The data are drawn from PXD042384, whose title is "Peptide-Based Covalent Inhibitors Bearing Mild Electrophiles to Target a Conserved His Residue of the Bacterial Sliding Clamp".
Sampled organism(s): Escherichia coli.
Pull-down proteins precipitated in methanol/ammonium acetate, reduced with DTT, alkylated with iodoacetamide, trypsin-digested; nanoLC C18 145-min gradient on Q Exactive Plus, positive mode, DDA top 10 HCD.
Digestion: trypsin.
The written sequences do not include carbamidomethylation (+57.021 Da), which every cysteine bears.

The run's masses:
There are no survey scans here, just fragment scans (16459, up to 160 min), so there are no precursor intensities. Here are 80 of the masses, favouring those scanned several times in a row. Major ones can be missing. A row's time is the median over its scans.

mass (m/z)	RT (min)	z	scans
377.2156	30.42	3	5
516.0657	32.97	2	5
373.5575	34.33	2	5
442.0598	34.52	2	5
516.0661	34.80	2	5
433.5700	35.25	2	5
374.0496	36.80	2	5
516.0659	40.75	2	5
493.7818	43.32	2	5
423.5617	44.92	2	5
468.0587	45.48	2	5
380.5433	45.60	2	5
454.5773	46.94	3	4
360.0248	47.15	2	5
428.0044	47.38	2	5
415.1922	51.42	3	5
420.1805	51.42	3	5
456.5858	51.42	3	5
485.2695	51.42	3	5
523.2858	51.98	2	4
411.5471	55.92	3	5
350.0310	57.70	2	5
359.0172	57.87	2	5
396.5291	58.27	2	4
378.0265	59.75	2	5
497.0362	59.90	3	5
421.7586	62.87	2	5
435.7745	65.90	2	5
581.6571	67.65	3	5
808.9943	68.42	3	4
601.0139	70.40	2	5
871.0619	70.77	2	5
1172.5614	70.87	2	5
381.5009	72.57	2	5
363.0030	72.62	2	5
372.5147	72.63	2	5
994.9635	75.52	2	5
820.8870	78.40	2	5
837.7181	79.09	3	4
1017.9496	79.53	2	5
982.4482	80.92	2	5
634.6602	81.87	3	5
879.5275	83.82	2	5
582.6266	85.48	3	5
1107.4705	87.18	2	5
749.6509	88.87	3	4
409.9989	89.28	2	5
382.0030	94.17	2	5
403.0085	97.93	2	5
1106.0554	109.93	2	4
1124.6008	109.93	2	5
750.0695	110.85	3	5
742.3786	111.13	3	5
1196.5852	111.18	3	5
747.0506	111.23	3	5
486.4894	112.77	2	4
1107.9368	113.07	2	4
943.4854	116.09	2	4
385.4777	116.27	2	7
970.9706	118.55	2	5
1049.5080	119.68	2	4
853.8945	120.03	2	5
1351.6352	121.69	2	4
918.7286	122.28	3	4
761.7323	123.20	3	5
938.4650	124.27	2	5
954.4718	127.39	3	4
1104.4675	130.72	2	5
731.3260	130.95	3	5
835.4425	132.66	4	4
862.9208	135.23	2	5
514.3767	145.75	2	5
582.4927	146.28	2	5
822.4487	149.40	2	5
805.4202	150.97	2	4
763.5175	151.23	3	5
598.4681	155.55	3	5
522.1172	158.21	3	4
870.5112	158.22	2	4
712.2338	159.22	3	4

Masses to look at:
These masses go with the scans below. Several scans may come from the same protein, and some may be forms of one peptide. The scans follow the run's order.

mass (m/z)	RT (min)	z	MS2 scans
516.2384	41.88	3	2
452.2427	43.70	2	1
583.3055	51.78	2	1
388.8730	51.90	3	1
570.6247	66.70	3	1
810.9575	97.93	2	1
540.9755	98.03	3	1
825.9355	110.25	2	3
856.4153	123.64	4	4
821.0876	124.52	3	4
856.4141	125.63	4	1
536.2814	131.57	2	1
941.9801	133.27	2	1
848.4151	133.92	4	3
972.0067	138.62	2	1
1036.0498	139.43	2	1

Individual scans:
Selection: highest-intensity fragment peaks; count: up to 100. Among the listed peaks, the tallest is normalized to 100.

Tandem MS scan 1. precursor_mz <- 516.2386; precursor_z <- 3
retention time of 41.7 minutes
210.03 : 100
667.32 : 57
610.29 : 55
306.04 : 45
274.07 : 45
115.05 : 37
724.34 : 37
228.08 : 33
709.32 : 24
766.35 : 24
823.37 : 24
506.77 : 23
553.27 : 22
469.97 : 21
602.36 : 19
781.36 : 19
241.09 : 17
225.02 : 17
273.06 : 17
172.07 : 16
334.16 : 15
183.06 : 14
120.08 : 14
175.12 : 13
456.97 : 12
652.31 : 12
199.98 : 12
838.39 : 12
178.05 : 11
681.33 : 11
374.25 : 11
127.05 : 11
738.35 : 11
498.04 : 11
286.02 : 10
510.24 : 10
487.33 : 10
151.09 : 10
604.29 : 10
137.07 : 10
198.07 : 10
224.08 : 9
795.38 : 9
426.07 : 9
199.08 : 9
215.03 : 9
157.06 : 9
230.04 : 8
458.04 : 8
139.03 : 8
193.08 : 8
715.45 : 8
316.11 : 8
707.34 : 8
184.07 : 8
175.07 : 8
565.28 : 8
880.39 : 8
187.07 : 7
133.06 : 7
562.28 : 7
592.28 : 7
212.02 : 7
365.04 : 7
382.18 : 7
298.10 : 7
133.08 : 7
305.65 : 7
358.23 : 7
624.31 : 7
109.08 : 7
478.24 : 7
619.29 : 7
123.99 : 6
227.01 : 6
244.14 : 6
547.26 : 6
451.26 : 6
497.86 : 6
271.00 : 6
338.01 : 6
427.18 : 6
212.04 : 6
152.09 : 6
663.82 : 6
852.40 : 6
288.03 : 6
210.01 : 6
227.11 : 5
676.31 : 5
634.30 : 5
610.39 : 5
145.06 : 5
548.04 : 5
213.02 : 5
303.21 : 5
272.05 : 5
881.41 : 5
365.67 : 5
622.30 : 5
Sequences that fit:
#1 YGPYRSGSGWSSSR, low
Protein: Hornerin (HRNR, Q86YZ3, Homo sapiens), a common contaminant, if the peptide is right
Ions assigned:
| m/z | ion |
|---|---|
| 724.34 | b6 |
| 766.35 | y7 |
| 823.37 | y8 |
| 781.36 | b7 |
| 175.12 | y1 |
| 510.24 | p-H2O^3+ |
| 604.29 | y5-H2O |
| 382.18 | b7-H2O^2+ |
| 619.29 | b5-H2O |
| 244.14 | y2-H2O |
| 663.82 | y12^2+ |
| 622.30 | y5 |

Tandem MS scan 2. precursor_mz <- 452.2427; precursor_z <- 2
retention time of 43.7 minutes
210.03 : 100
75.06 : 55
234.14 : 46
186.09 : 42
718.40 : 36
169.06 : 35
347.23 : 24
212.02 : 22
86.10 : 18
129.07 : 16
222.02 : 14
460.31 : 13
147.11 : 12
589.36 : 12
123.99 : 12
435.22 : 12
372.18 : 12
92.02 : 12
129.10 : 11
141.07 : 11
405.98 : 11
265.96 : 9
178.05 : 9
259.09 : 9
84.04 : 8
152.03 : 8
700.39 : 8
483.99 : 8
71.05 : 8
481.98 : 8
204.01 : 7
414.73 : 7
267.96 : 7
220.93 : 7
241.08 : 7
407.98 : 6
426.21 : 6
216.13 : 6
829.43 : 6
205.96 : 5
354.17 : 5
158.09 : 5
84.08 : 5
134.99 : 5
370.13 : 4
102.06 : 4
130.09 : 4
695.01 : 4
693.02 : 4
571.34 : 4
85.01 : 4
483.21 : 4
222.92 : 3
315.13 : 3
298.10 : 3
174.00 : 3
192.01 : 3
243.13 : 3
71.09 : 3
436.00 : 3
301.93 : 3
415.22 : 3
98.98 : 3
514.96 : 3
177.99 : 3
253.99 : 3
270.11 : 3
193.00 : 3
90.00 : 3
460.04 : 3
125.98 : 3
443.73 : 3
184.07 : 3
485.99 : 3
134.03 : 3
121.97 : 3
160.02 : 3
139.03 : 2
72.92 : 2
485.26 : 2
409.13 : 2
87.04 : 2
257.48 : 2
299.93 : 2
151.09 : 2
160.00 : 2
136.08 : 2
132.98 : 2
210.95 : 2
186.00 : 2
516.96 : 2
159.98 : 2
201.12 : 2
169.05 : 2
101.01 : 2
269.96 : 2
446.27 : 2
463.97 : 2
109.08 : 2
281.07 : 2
Sequences that fit:
#1 GQEELLSK, very high
Protein: L-serine dehydratase TdcG (tdcG, P42630)
Ions assigned:
| m/z | ion |
|---|---|
| 234.14 | y2 |
| 186.09 | b2 |
| 718.40 | y6 |
| 169.06 | b2-NH3 |
| 347.23 | y3 |
| 86.10 | immonium L/I |
| 460.31 | y4 |
| 147.11 | y1 |
| 589.36 | y5 |
| 372.18 | internal EEL |
| 129.10 | y1-H2O |
| 84.04 | immonium E-H2O |
| 700.39 | y6-H2O |
| 414.73 | y7-H2O^2+ |
| 216.13 | y2-H2O |
| 829.43 | y7-NH3 |
| 354.17 | internal EEL-H2O |
| 158.09 | a2 |
| 84.08 | immonium K-NH3 |
| 102.06 | immonium E |
| 130.09 | y1-NH3 |
| 571.34 | y5-H2O |
| 315.13 | b3 |
| 298.10 | b3-NH3 |
| 415.22 | y7-NH3^2+ |
| 443.73 | p-NH3^2+ |
| 485.26 | internal EELL |

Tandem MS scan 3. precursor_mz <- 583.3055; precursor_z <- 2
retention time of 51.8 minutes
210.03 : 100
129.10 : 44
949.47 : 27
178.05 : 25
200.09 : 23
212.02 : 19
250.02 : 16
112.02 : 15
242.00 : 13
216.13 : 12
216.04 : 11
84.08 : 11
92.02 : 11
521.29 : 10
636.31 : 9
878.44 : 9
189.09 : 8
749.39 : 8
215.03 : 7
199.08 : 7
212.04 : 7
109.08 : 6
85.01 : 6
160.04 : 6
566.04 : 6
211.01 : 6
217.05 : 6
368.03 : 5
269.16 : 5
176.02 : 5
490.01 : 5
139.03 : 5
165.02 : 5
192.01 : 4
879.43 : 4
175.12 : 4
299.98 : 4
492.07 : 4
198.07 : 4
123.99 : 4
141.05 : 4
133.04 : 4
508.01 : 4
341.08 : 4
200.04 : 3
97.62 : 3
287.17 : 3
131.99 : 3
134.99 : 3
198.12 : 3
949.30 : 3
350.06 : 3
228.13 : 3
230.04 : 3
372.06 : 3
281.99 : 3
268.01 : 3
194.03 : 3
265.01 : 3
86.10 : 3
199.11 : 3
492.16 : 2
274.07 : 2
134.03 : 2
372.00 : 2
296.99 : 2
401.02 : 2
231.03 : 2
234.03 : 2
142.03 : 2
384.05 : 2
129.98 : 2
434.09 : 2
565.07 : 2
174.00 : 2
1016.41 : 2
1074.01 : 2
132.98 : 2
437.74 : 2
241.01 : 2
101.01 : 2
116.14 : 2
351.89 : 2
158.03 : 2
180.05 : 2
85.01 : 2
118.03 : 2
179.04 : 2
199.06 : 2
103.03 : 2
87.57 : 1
Sequences that fit:
#1 SKAEIDAGFAR with an M+1 precursor, very high
Protein: L-serine dehydratase TdcG (tdcG, P42630)
Ions assigned:
| m/z | ion |
|---|---|
| 949.47 | y9 |
| 216.13 | b2 |
| 84.08 | immonium K-NH3 |
| 521.29 | y5 |
| 636.31 | y6 |
| 878.44 | y8 |
| 749.39 | y7 |
| 269.16 | b3-H2O |
| 175.12 | y1 |
| 287.17 | b3 |
| 198.12 | b2-H2O |
| 86.10 | immonium L/I |
| 199.11 | b2-NH3 |

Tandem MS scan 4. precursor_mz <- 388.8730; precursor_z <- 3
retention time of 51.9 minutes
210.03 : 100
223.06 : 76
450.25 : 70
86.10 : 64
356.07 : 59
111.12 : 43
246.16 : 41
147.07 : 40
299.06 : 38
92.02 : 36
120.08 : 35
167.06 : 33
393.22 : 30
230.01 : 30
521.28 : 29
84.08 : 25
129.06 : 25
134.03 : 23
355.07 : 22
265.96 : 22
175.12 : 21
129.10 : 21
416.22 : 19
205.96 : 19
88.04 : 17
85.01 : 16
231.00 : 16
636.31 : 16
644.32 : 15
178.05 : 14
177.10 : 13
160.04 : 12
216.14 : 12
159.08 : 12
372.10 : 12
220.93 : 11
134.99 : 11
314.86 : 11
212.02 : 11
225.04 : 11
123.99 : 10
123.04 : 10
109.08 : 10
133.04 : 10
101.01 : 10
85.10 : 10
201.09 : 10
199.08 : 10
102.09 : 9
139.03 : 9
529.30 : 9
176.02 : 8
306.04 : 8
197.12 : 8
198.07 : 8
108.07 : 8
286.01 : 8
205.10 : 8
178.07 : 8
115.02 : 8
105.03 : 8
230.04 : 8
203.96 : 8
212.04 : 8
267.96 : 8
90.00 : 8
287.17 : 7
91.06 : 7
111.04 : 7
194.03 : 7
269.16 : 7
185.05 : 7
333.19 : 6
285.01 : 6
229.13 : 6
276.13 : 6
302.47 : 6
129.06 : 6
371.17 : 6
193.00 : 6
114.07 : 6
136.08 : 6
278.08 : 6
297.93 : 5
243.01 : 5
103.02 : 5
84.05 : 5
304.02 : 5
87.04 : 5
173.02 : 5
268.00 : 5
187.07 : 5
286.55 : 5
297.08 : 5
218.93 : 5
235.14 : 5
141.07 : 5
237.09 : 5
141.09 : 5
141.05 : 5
Sequences that fit:
#1 SKAEIDAGFAR, very high
Protein: L-serine dehydratase TdcG (tdcG, P42630)
Ions assigned:
| m/z | ion |
|---|---|
| 450.25 | y4 |
| 86.10 | immonium L/I |
| 246.16 | y2 |
| 120.08 | immonium F |
| 393.22 | y3 |
| 521.28 | y5 |
| 84.08 | immonium K-NH3 |
| 175.12 | y1 |
| 416.22 | b4 |
| 88.04 | immonium D |
| 636.31 | y6 |
| 644.32 | b6 |
| 216.14 | b2 |
| 529.30 | b5 |
| 197.12 | y3^2+ |
| 287.17 | b3 |
| 269.16 | b3-H2O |
| 229.13 | y2-NH3 |
| 276.13 | internal AGF |
| 84.05 | immonium E-H2O |

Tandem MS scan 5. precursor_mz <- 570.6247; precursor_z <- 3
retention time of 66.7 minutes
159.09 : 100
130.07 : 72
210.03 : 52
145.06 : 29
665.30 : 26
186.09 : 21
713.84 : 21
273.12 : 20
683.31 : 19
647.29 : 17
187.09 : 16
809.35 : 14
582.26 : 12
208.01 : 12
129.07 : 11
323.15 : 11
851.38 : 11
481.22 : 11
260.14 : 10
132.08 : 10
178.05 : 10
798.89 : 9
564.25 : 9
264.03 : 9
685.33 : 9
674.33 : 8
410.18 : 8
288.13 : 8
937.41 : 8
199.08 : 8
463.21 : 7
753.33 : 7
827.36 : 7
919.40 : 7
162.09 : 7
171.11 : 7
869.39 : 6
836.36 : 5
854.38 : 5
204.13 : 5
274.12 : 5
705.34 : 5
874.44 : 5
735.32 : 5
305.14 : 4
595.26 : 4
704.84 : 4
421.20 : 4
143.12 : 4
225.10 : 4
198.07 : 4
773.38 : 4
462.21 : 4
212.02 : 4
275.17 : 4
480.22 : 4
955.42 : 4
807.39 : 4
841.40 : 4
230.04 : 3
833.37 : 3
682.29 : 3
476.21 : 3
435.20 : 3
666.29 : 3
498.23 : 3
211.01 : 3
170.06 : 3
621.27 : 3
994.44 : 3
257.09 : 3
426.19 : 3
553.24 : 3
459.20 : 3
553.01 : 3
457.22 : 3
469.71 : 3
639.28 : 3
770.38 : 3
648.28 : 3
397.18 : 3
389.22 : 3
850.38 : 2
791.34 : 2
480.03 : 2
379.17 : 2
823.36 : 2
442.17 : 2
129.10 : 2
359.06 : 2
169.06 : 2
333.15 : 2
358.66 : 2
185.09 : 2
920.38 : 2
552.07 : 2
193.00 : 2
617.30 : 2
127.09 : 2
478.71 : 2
Sequences that fit:
#1 IGIGPSSSHTVGPMNAGK, high
Protein: L-serine dehydratase TdcG (tdcG, P42630)
Ions assigned:
| m/z | ion |
|---|---|
| 713.84 | y15^2+ |
| 798.89 | y17^2+ |
| 685.33 | y14^2+ |
| 674.33 | y7 |
| 171.11 | b2 |
| 204.13 | y2 |
| 705.34 | y15-H2O^2+ 13C |
| 874.44 | y9 |
| 704.84 | y15-H2O^2+ |
| 143.12 | a2 |
| 773.38 | b17-H2O^2+ |
| 275.17 | y3 |
| 770.38 | y16^2+ |
| 389.22 | y4 |
| 129.10 | y1-H2O |

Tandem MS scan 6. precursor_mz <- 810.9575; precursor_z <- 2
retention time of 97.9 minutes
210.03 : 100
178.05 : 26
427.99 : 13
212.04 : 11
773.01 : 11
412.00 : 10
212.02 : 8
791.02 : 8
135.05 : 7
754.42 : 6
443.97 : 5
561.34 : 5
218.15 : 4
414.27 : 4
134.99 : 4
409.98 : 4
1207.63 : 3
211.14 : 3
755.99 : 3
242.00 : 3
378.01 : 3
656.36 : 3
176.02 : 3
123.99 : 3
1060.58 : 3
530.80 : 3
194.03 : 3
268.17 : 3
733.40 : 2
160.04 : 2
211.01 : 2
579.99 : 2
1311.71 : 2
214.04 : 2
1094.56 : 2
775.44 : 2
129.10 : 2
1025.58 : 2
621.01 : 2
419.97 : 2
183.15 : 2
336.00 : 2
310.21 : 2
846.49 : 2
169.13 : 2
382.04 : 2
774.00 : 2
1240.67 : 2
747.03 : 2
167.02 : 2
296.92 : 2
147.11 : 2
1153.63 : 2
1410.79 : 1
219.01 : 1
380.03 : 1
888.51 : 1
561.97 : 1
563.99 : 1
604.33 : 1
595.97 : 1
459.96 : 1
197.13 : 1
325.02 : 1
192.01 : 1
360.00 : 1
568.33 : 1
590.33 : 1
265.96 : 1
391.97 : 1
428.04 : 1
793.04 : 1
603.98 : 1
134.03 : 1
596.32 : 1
Sequences that fit:
#1 LPVASGAHIVDFPVAK, very high
Protein: L-serine dehydratase TdcG (tdcG, P42630)
Ions assigned:
| m/z | ion |
|---|---|
| 754.42 | y15^2+ |
| 561.34 | y5 |
| 218.15 | y2 |
| 414.27 | y4 |
| 1207.63 | b12 |
| 211.14 | b2 |
| 656.36 | y13^2+ |
| 1060.58 | b11 |
| 530.80 | b11^2+ |
| 733.40 | b8 |
| 1311.71 | y13 |
| 775.44 | y7 |
| 129.10 | y1-H2O |
| 1025.58 | y9 |
| 183.15 | a2 |
| 310.21 | b3 |
| 846.49 | b9 |
| 1240.67 | y12 |
| 147.11 | y1 |
| 1153.63 | y11 |
| 1410.79 | y14 |
| 888.51 | y8 |
| 604.33 | b12^2+ |
| 568.33 | y11-H2O^2+ |

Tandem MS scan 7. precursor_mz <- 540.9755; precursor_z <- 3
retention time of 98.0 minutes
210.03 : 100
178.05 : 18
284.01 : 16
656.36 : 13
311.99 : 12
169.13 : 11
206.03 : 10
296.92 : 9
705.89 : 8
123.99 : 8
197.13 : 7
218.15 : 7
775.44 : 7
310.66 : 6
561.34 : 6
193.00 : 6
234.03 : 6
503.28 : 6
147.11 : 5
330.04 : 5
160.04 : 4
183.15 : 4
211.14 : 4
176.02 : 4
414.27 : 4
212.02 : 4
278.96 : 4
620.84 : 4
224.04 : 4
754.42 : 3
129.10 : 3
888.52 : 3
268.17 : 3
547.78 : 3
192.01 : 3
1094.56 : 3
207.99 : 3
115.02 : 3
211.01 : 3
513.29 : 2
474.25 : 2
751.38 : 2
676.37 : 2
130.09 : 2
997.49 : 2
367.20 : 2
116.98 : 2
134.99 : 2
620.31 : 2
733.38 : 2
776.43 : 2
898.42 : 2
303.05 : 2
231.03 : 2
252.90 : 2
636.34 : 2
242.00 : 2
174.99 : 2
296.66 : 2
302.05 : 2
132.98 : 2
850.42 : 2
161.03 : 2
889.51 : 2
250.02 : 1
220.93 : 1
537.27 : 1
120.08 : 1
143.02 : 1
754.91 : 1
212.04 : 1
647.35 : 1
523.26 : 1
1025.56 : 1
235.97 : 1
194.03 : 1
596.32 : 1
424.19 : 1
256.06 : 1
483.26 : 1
Same neutral mass as scan 6, in a different charge state and at about the same time. Shared peaks include that scan's y1, y2, y4, y5, y7, y8, y13^2+ and y15^2+.
Sequences that fit:
#1 LPVASGAHIVDFPVAK, very high
Protein: L-serine dehydratase TdcG (tdcG, P42630)
Ions assigned:
| m/z | ion |
|---|---|
| 656.36 | y13^2+ |
| 705.89 | y14^2+ |
| 218.15 | y2 |
| 775.44 | y7 |
| 561.34 | y5 |
| 503.28 | y15^3+ |
| 147.11 | y1 |
| 183.15 | a2 |
| 211.14 | b2 |
| 414.27 | y4 |
| 620.84 | y12^2+ |
| 754.42 | y15^2+ |
| 129.10 | y1-H2O |
| 888.52 | y8 |
| 268.17 | internal PVA |
| 513.29 | y9^2+ |
| 676.37 | y6 |
| 130.09 | y1-NH3 |
| 367.20 | b8^2+ |
| 120.08 | immonium F |
| 647.35 | y13-H2O^2+ |
| 483.26 | internal PVASGA |

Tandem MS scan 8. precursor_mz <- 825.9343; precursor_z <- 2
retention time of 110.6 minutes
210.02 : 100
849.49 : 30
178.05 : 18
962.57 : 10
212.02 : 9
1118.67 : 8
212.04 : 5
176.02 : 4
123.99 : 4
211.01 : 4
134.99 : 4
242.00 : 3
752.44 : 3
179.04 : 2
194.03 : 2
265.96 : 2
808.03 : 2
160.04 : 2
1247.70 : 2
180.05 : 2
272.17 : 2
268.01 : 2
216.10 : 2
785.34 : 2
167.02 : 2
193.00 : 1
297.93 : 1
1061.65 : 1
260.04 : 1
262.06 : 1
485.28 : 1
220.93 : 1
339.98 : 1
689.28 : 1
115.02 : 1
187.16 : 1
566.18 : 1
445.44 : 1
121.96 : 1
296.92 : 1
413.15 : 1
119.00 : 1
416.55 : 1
Sequences that fit:
#1 GMNTEGVLPGPLNVPR, very high
Protein: L-serine dehydratase TdcG (tdcG, P42630)
Ions assigned:
| m/z | ion |
|---|---|
| 849.49 | y8 |
| 962.57 | y9 |
| 1118.67 | y11 |
| 752.44 | y7 |
| 1247.70 | y12 |
| 272.17 | y2 |
| 785.34 | b8-NH3 |
| 1061.65 | y10 |
| 485.28 | y4 |
| 689.28 | b7 |

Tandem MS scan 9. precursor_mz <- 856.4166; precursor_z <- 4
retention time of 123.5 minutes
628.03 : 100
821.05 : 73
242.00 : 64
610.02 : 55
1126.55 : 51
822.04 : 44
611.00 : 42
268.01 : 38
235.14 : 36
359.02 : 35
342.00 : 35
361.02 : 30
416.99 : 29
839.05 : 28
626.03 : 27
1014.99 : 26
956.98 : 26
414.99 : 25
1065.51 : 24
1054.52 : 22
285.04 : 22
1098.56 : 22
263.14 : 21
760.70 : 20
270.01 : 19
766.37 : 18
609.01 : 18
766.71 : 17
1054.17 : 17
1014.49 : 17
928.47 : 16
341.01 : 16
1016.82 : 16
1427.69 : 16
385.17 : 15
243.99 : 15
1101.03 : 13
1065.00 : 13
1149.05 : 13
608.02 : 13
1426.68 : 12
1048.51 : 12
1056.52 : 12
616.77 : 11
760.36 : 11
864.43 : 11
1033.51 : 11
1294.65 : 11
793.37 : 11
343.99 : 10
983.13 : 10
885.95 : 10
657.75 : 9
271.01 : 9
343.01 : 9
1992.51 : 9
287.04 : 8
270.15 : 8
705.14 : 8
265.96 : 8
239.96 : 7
Sequences that fit:
#1 YVLTGRYDSAPATDGSGTALGWTVAW(diox)KNNYR, very low
#2 YVLTGRYDSAPATDGSGTALGW(diox)TVAWKNNYR, very low
The doubt is over which residue is modified.
Protein: Streptavidin (P22629, Streptomyces avidinii), a common contaminant, if the peptide is right
Ions assigned, taking the likeliest candidate:
| m/z | ion |
|---|---|
| 1126.55 | b10 |
| 235.14 | a2 |
| 1014.99 | y18^2+ 13C |
| 956.98 | y17^2+ |
| 1065.51 | y8-NH3 |
| 1098.56 | a10 |
| 263.14 | b2 |
| 766.37 | y21^3+ |
| 1054.17 | y29^3+ |
| 1014.49 | y18^2+ |
| 928.47 | y16^2+ |
| 1427.69 | y11 13C |
| 385.17 | internal PATD |
| 1065.00 | y19^2+ |
| 1149.05 | y21^2+ |
| 1426.68 | y11 |
| 1294.65 | b12 |
| 270.15 | internal PAT |

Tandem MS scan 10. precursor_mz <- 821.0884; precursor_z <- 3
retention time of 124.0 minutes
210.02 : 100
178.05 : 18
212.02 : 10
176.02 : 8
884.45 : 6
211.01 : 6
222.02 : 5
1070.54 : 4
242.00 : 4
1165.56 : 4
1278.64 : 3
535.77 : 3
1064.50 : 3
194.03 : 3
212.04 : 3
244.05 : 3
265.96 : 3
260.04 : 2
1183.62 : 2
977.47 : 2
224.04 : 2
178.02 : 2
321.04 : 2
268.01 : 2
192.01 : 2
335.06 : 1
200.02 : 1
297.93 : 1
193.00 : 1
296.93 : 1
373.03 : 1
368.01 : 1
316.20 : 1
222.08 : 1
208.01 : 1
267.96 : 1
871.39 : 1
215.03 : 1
Sequences that fit:
#1 AEARINTQWLLTSGTTEANAWK, high
Protein: Streptavidin (P22629, Streptomyces avidinii), a common contaminant
Ions assigned:
| m/z | ion |
|---|---|
| 884.45 | b8 |
| 1070.54 | b9 |
| 1165.56 | y11 |
| 1278.64 | y12 |
| 535.77 | b9^2+ |
| 1064.50 | y10 |
| 1183.62 | b10 |
| 977.47 | y9 |

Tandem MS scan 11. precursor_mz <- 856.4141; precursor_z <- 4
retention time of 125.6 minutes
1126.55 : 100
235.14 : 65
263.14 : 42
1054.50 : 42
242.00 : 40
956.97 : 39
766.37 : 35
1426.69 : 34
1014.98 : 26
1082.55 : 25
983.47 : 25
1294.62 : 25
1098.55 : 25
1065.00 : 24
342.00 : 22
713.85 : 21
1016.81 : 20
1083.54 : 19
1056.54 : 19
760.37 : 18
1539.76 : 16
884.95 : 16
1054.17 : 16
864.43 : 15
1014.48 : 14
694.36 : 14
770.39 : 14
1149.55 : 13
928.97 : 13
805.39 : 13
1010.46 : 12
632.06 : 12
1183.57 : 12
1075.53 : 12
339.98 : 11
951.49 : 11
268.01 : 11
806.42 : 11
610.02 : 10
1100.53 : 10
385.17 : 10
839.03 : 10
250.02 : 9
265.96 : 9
Sequences that fit:
#1 YVLTGRYDSAPATDGSGTALGWTVAW(diox)KNNYR, low
Protein: Streptavidin (P22629, Streptomyces avidinii), a common contaminant, if the peptide is right
Ions assigned:
| m/z | ion |
|---|---|
| 1126.55 | b10 |
| 235.14 | a2 |
| 263.14 | b2 |
| 1054.50 | y29^3+ 13C |
| 956.97 | y17^2+ |
| 766.37 | y21^3+ |
| 1426.69 | y11 |
| 1014.98 | y18^2+ 13C |
| 1082.55 | y8 |
| 983.47 | y7 |
| 1294.62 | b12 |
| 1098.55 | a10 |
| 1065.00 | y19^2+ |
| 713.85 | y11^2+ |
| 1539.76 | y12 |
| 884.95 | y15^2+ |
| 1054.17 | y29^3+ |
| 1014.48 | y18^2+ |
| 694.36 | y5 |
| 770.39 | y12^2+ |
| 1183.57 | y9 |
| 1100.53 | y20^2+ |
| 385.17 | internal PATD |

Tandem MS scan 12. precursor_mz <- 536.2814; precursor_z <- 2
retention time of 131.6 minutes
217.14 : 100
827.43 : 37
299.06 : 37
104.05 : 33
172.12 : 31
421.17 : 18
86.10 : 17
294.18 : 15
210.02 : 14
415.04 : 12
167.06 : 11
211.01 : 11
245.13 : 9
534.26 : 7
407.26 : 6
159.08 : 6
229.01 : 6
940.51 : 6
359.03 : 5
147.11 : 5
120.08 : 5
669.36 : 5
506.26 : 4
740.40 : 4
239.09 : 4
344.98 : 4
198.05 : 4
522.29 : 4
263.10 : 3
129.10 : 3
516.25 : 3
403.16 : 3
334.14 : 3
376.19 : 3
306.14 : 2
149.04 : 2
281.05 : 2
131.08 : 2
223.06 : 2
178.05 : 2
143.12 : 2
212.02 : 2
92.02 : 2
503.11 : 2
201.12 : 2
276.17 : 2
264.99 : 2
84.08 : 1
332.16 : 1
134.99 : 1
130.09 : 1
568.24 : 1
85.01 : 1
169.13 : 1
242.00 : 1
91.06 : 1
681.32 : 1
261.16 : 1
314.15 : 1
Sequences that fit:
#1 MISAFDIFK, very high
Protein: L-serine dehydratase TdcG (tdcG, P42630)
Ions assigned:
| m/z | ion |
|---|---|
| 217.14 | a2 |
| 827.43 | y7 |
| 104.05 | immonium M |
| 421.17 | internal SAFD |
| 86.10 | immonium L/I |
| 294.18 | y2 |
| 245.13 | b2 |
| 407.26 | y3 |
| 159.08 | internal SA |
| 940.51 | y8 |
| 147.11 | y1 |
| 120.08 | immonium F |
| 669.36 | y5 |
| 740.40 | y6 |
| 522.29 | y4 |
| 263.10 | internal FD |
| 129.10 | y1-H2O |
| 334.14 | internal AFD |
| 376.19 | internal FDI |
| 306.14 | internal SAF |
| 131.08 | internal SA-CO |
| 201.12 | internal IS |
| 276.17 | y2-H2O |
| 84.08 | immonium K-NH3 |
| 332.16 | b3 |
| 130.09 | y1-NH3 |
| 261.16 | internal IF |
| 314.15 | b3-H2O |

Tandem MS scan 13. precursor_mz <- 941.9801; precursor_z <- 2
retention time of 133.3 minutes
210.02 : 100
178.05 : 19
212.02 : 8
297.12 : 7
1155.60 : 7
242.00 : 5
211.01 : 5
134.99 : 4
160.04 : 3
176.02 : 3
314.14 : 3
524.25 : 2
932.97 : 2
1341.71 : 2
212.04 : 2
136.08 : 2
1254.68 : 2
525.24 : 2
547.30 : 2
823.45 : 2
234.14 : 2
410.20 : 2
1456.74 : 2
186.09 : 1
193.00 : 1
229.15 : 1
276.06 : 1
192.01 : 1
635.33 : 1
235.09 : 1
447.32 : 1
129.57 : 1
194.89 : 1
Sequences that fit:
#1 QGQLDSVGGFAYLAELSK, very high
Protein: Replicative DNA helicase DnaB (dnaB, Q8X5V3)
Ions assigned:
| m/z | ion |
|---|---|
| 297.12 | b3-NH3 |
| 1155.60 | y11 |
| 314.14 | b3 |
| 524.25 | b5-H2O |
| 932.97 | p-H2O^2+ |
| 1341.71 | y13 |
| 136.08 | immonium Y |
| 1254.68 | y12 |
| 525.24 | b5-NH3 |
| 547.30 | y5 |
| 823.45 | y7 |
| 234.14 | y2 |
| 410.20 | b4-NH3 |
| 1456.74 | y14 |
| 186.09 | b2 |

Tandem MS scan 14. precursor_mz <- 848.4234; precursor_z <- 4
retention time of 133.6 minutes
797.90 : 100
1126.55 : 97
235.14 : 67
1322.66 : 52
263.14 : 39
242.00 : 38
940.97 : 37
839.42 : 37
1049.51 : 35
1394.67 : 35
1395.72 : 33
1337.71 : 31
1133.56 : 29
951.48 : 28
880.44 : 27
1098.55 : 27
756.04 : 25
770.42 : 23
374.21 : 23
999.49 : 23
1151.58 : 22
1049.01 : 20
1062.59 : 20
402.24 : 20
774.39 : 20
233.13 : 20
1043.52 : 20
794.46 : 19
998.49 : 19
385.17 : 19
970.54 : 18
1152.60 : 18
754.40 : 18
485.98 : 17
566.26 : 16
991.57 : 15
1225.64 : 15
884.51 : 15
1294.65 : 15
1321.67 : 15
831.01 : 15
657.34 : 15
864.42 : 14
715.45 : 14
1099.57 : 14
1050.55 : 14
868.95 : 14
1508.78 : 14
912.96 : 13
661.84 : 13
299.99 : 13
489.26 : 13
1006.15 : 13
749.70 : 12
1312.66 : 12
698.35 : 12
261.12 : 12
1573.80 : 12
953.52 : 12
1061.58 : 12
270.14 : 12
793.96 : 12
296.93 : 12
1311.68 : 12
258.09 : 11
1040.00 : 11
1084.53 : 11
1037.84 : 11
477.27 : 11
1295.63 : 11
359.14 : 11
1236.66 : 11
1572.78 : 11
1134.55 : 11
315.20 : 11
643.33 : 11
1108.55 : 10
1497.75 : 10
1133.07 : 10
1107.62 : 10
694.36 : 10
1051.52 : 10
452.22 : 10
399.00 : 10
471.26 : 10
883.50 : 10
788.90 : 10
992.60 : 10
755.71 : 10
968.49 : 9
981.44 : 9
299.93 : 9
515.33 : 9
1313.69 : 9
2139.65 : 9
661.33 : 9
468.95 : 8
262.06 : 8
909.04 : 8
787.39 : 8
Sequences that fit:
#1 YVLTGRYDSAPATDGSGTALGWTVAWKNNYR, high
Protein: Streptavidin (P22629, Streptomyces avidinii), a common contaminant
Ions assigned:
| m/z | ion |
|---|---|
| 1126.55 | b10 |
| 235.14 | a2 |
| 263.14 | b2 |
| 940.97 | y17^2+ |
| 1049.51 | y19^2+ 13C |
| 1394.67 | y11 |
| 951.48 | y7 |
| 880.44 | y6 |
| 1098.55 | a10 |
| 756.04 | y21^3+ 13C |
| 1151.58 | y9 |
| 1049.01 | y19^2+ |
| 1043.52 | y29^3+ |
| 998.49 | y18^2+ |
| 385.17 | internal PATD |
| 754.40 | y12^2+ |
| 566.26 | y4 |
| 1294.65 | b12 |
| 1050.55 | y8 |
| 868.95 | y15^2+ |
| 698.35 | b13^2+ |
| 270.14 | internal PAT |
| 1040.00 | y19-H2O^2+ |
| 1084.53 | y20^2+ |
| 477.27 | b4 |
| 1134.55 | y9-NH3 |
| 1108.55 | b10-H2O |
| 1133.07 | y21^2+ |
| 694.36 | y5 |
| 452.22 | y3 |
| 755.71 | y21^3+ |
| 968.49 | b8 |

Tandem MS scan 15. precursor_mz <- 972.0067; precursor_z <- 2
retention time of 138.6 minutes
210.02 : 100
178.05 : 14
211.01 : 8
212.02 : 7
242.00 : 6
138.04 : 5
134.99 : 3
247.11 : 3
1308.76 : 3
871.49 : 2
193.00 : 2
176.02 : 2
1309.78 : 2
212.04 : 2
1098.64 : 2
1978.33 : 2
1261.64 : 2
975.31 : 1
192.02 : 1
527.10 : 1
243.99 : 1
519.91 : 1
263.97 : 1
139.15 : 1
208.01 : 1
Sequences that fit:
#1 TTTTDDPLQVLQQVLDR, low
Protein: Aminodeoxychorismate synthase component 1 (pabB, P05041), if the peptide is right
Ions assigned:
| m/z | ion |
|---|---|
| 1308.76 | y11 |
| 871.49 | y7 |
| 1098.64 | y9 |

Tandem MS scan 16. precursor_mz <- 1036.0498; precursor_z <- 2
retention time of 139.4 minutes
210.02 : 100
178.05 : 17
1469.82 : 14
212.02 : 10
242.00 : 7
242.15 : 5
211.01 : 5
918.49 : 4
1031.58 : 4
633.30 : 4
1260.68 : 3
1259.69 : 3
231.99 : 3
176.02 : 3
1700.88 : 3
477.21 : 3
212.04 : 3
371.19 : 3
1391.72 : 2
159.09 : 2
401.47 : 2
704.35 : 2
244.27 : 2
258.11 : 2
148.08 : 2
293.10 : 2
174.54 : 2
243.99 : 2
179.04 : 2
Sequences that fit:
#1 LQESGSPIDLITLAESLER, high
Protein: Replicative DNA helicase DnaB (dnaB, Q8X5V3)
Ions assigned:
| m/z | ion |
|---|---|
| 1469.82 | y13 |
| 242.15 | b2 |
| 918.49 | y8 |
| 1031.58 | y9 |
| 1260.68 | y11 13C |
| 1259.69 | y11 |
| 1700.88 | y16 |
| 371.19 | b3 |
| 704.35 | y6 |

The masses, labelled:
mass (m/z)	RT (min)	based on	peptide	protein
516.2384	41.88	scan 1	YGPYRSGSGWSSSR (only a guess)	HRNR of Homo sapiens, a contaminant, if the peptide is right
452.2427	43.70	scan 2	GQEELLSK	tdcG
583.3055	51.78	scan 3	SKAEIDAGFAR with an M+1 precursor	tdcG
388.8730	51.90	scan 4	SKAEIDAGFAR	tdcG
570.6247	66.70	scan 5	IGIGPSSSHTVGPMNAGK	tdcG
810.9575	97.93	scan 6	LPVASGAHIVDFPVAK	tdcG
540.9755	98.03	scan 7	LPVASGAHIVDFPVAK	tdcG
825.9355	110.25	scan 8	GMNTEGVLPGPLNVPR	tdcG
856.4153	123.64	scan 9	YVLTGRYDSAPATDGSGTALGWTVAW(diox)KNNYR (only a guess)	Streptavidin (P22629) of Streptomyces avidinii, a contaminant, if the peptide is right
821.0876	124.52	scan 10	AEARINTQWLLTSGTTEANAWK	Streptavidin (P22629) of Streptomyces avidinii, a contaminant
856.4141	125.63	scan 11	YVLTGRYDSAPATDGSGTALGWTVAW(diox)KNNYR (only a guess)	Streptavidin (P22629) of Streptomyces avidinii, a contaminant, if the peptide is right
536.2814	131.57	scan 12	MISAFDIFK	tdcG
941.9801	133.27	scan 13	QGQLDSVGGFAYLAELSK	dnaB
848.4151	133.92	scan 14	YVLTGRYDSAPATDGSGTALGWTVAWKNNYR	Streptavidin (P22629) of Streptomyces avidinii, a contaminant
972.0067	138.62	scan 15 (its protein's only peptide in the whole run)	TTTTDDPLQVLQQVLDR (uncertain)	pabB, if the peptide is right (rests on one peptide)
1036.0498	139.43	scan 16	LQESGSPIDLITLAESLER	dnaB

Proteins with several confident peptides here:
- Scans 2, 3, 4, 5, 6, 7, 8 and 12: 6 peptides of L-serine dehydratase TdcG (tdcG, P42630). These scans cover residues 1-27, 96-111, 134-141, 201-211 and 223-238 of its 454 residues.
- Scans 10 and 14: 2 peptides of Streptavidin (P22629, Streptomyces avidinii), a common contaminant. These scans cover residues 78-108 and 124-145 of its 183 residues. Scans 9 and 11 may belong here too.
- Scans 13 and 16: 2 peptides of Replicative DNA helicase DnaB (dnaB, Q8X5V3). These scans cover residues 75-111 of its 471 residues.